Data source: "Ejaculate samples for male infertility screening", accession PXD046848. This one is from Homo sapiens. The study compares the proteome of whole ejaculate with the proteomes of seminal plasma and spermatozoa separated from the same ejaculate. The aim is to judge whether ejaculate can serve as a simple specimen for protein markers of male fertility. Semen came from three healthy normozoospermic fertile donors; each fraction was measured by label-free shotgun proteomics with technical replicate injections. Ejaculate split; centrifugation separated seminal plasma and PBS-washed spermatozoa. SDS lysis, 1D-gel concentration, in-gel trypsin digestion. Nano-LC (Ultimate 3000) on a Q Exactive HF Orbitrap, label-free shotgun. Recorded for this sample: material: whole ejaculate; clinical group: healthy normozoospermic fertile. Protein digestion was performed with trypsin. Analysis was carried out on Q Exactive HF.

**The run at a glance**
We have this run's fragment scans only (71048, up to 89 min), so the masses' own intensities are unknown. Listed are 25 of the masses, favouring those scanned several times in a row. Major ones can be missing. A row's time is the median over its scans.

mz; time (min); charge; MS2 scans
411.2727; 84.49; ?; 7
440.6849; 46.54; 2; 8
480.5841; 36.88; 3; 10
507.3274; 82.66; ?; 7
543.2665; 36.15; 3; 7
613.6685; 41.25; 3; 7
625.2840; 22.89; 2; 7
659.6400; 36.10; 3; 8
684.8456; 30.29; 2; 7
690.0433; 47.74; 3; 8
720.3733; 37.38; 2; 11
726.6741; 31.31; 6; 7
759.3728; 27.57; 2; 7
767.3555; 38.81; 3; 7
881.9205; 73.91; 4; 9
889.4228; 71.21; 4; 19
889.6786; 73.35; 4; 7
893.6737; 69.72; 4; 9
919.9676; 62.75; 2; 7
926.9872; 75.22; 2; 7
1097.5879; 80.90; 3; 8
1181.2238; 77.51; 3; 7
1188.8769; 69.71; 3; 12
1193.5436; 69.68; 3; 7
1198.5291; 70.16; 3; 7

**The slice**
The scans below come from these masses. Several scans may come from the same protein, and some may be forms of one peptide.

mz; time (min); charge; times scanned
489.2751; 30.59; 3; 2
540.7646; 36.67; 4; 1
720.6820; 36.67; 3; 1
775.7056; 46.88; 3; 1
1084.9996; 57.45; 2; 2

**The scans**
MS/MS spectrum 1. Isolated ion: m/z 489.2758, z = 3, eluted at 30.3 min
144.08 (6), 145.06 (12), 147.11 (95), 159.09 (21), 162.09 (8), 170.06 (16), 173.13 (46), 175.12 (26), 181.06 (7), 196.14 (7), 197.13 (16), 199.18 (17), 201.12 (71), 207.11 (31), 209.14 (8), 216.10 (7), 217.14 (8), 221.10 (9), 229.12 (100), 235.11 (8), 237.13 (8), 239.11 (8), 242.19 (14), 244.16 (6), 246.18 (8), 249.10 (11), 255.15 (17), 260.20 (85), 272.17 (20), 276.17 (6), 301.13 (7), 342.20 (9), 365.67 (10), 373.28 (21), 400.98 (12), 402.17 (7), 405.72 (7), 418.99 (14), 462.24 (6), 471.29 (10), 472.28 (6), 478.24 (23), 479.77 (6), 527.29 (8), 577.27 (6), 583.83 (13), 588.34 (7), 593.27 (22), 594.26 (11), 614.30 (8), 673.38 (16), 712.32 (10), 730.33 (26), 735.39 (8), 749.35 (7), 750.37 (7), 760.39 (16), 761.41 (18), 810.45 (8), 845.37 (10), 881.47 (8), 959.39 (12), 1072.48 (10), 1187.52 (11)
Marked peaks:
ion	m/z
y1	175.12
imm(W)	159.09
y2	272.17
y2-NH3	255.15
y5	673.38
y10++	583.83
y6	810.45
y7	881.47
y9++	527.29
y6++	405.72
Hits:
* WLLTAAHC(cam)LKPR: 90%
From: Kallikrein-11 (KLK11, Q9UBX7)

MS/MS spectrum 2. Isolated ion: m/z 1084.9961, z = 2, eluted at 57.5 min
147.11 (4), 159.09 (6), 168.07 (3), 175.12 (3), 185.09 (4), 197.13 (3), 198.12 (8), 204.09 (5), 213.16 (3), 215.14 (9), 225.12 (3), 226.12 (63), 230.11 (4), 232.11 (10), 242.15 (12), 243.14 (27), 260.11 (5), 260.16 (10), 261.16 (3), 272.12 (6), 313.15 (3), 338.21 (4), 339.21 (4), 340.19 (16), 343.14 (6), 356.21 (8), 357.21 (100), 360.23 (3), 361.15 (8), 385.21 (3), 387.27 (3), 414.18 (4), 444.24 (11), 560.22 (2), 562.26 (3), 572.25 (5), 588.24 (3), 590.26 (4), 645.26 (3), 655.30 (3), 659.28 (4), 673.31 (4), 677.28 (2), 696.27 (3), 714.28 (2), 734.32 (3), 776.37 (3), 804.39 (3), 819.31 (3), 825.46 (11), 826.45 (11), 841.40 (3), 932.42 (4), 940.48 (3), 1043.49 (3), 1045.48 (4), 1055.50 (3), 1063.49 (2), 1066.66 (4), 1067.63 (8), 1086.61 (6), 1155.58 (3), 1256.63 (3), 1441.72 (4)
Marked peaks:
ion	m/z
y3	357.21
internal PQ	226.12
y2-NH3	243.14
y3-NH3	340.19
y2-H2O	242.15
y4	444.24
y2	260.16
a2	232.11
b3	361.15
internal PQ-CO	198.12
b3-H2O	343.14
internal SSP	272.12
imm(W)	159.09
b2	260.11
b6-H2O	572.25
b4-H2O	414.18
b10-H2O	1045.48
b7-H2O	659.28
b6	590.26
internal TAG	230.11
y8	776.37
internal SPQ	313.15
b8-H2O	819.31
a6	562.26
b7	677.28
b10	1063.49
Hits:
* C(cam)VTAGTSC(cam)LISGWGSTSSPQL: 90%
From: Kallikrein-11 (KLK11, Q9UBX7)

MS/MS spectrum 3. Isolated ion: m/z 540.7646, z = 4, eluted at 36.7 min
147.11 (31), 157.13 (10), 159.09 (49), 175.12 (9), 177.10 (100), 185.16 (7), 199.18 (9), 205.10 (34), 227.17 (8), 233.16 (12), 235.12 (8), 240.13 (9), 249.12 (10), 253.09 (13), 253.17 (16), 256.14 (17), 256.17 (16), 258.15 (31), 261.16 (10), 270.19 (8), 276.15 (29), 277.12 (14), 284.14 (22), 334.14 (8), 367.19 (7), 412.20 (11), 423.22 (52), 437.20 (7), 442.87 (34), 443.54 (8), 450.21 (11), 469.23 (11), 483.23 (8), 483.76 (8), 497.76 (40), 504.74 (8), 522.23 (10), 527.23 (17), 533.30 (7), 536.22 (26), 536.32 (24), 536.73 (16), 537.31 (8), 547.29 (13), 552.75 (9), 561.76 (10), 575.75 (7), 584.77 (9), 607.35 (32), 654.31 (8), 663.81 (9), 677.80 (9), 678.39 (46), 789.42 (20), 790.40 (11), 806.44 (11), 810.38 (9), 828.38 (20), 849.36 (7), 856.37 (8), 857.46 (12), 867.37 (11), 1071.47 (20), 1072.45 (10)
Marked peaks:
ion	m/z
a2	177.10
y3	423.22
imm(W)	159.09
y6	678.39
b2	205.10
y5	607.35
y1	147.11
y2-H2O	258.15
y2	276.15
y4	536.32
internal PW	284.14
y7-NH3	789.42
b9	1071.47
b9-H2O++	527.23
internal FE	277.12
internal LF-CO	233.16
internal QPW	412.20
y7	806.44
internal PHSQ	450.21
internal FE-CO	249.12
internal LF	261.16
b11++	677.80
b10++	584.77
b3	334.14
b7	856.37
b10-H2O++	575.75
Hits:
* GFEC(cam)KPHSQPWQAALFEK: 99%
From: Kallikrein-11 (KLK11, Q9UBX7)

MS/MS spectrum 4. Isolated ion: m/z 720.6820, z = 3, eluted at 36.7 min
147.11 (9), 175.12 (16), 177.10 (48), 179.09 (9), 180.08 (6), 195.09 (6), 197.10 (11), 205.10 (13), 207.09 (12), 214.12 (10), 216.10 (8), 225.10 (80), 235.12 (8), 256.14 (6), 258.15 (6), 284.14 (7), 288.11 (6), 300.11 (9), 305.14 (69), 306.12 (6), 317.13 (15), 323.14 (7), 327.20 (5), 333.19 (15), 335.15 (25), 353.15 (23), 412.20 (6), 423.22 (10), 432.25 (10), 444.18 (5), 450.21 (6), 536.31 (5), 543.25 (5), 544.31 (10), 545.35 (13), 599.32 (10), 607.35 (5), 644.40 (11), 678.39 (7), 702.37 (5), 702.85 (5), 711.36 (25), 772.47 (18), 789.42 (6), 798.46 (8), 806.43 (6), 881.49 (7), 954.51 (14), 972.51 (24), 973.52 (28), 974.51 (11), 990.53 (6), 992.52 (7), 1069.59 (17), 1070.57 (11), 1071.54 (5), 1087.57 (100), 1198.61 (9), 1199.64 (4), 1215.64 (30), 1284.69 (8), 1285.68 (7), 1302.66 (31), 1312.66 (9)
The same neutral mass as scan 3, in a different charge state and at about the same time. Shared peaks include scan 3's b2, y1, y3, y4, y5, y6 and y7.
Marked peaks:
ion	m/z
a2	177.10
b2	205.10
y8-H2O	974.51
y3	423.22
y1	147.11
y6	678.39
y8	992.52
y2-H2O	258.15
y7-NH3	789.42
y7	806.43
y5	607.35
y9-H2O	1071.54
y4	536.31
y10-H2O	1199.64
Hits:
* GFEC(cam)KPHSQPWQAALFEK: 90%
From: Kallikrein-11 (KLK11, Q9UBX7)

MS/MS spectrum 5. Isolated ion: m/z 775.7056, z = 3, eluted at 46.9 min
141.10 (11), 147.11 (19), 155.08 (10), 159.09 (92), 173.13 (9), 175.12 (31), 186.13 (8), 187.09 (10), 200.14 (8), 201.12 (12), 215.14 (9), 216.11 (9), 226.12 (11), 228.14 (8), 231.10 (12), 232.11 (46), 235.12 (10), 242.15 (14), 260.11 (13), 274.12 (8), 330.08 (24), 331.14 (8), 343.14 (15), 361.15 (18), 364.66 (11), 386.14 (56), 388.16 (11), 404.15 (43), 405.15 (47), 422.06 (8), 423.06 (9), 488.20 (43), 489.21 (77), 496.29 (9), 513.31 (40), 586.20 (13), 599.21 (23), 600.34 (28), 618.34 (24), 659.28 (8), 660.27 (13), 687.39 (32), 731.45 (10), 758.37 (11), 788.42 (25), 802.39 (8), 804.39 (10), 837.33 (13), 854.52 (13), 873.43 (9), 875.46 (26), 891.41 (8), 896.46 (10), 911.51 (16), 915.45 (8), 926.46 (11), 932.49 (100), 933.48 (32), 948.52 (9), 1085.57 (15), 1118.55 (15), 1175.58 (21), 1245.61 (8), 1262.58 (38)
Against scan 2, the neutral mass is about 156.12 Da heavier. The peaks in common include scan 2's b2 and b3. Shifted by that mass: that scan's y8 to 932.49 (y9 here).
Marked peaks:
ion	m/z
y9	932.49
imm(W)	159.09
b5	489.21
a2	232.11
y4	513.31
y6	687.39
y1	175.12
y5	600.34
y8	875.46
y7	788.42
y11	1175.58
b3	361.15
y10	1118.55
b3-H2O	343.14
internal QL	242.15
b2	260.11
b8	837.33
internal VT	201.12
internal PQ	226.12
y4-NH3	496.29
internal VT-CO	173.13
internal SGW	331.14
y9-NH3	915.45
b7-H2O	659.28
internal C(cam)L	274.12
Hits:
* C(cam)VTAGTSC(cam)LISGWGSTSSPQLR: 99%
From: Kallikrein-11 (KLK11, Q9UBX7)

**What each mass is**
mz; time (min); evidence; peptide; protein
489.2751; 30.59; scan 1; WLLTAAHC(cam)LKPR; KLK11
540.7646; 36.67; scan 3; GFEC(cam)KPHSQPWQAALFEK; KLK11
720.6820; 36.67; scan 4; GFEC(cam)KPHSQPWQAALFEK; KLK11
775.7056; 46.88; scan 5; C(cam)VTAGTSC(cam)LISGWGSTSSPQLR; KLK11
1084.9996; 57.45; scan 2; C(cam)VTAGTSC(cam)LISGWGSTSSPQL; KLK11

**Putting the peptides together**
- Scans 1, 2, 3, 4 and 5: 4 peptides of Kallikrein-11 (KLK11, Q9UBX7). These scans cover residues 57-74, 88-99 and 167-188 of its 282 residues.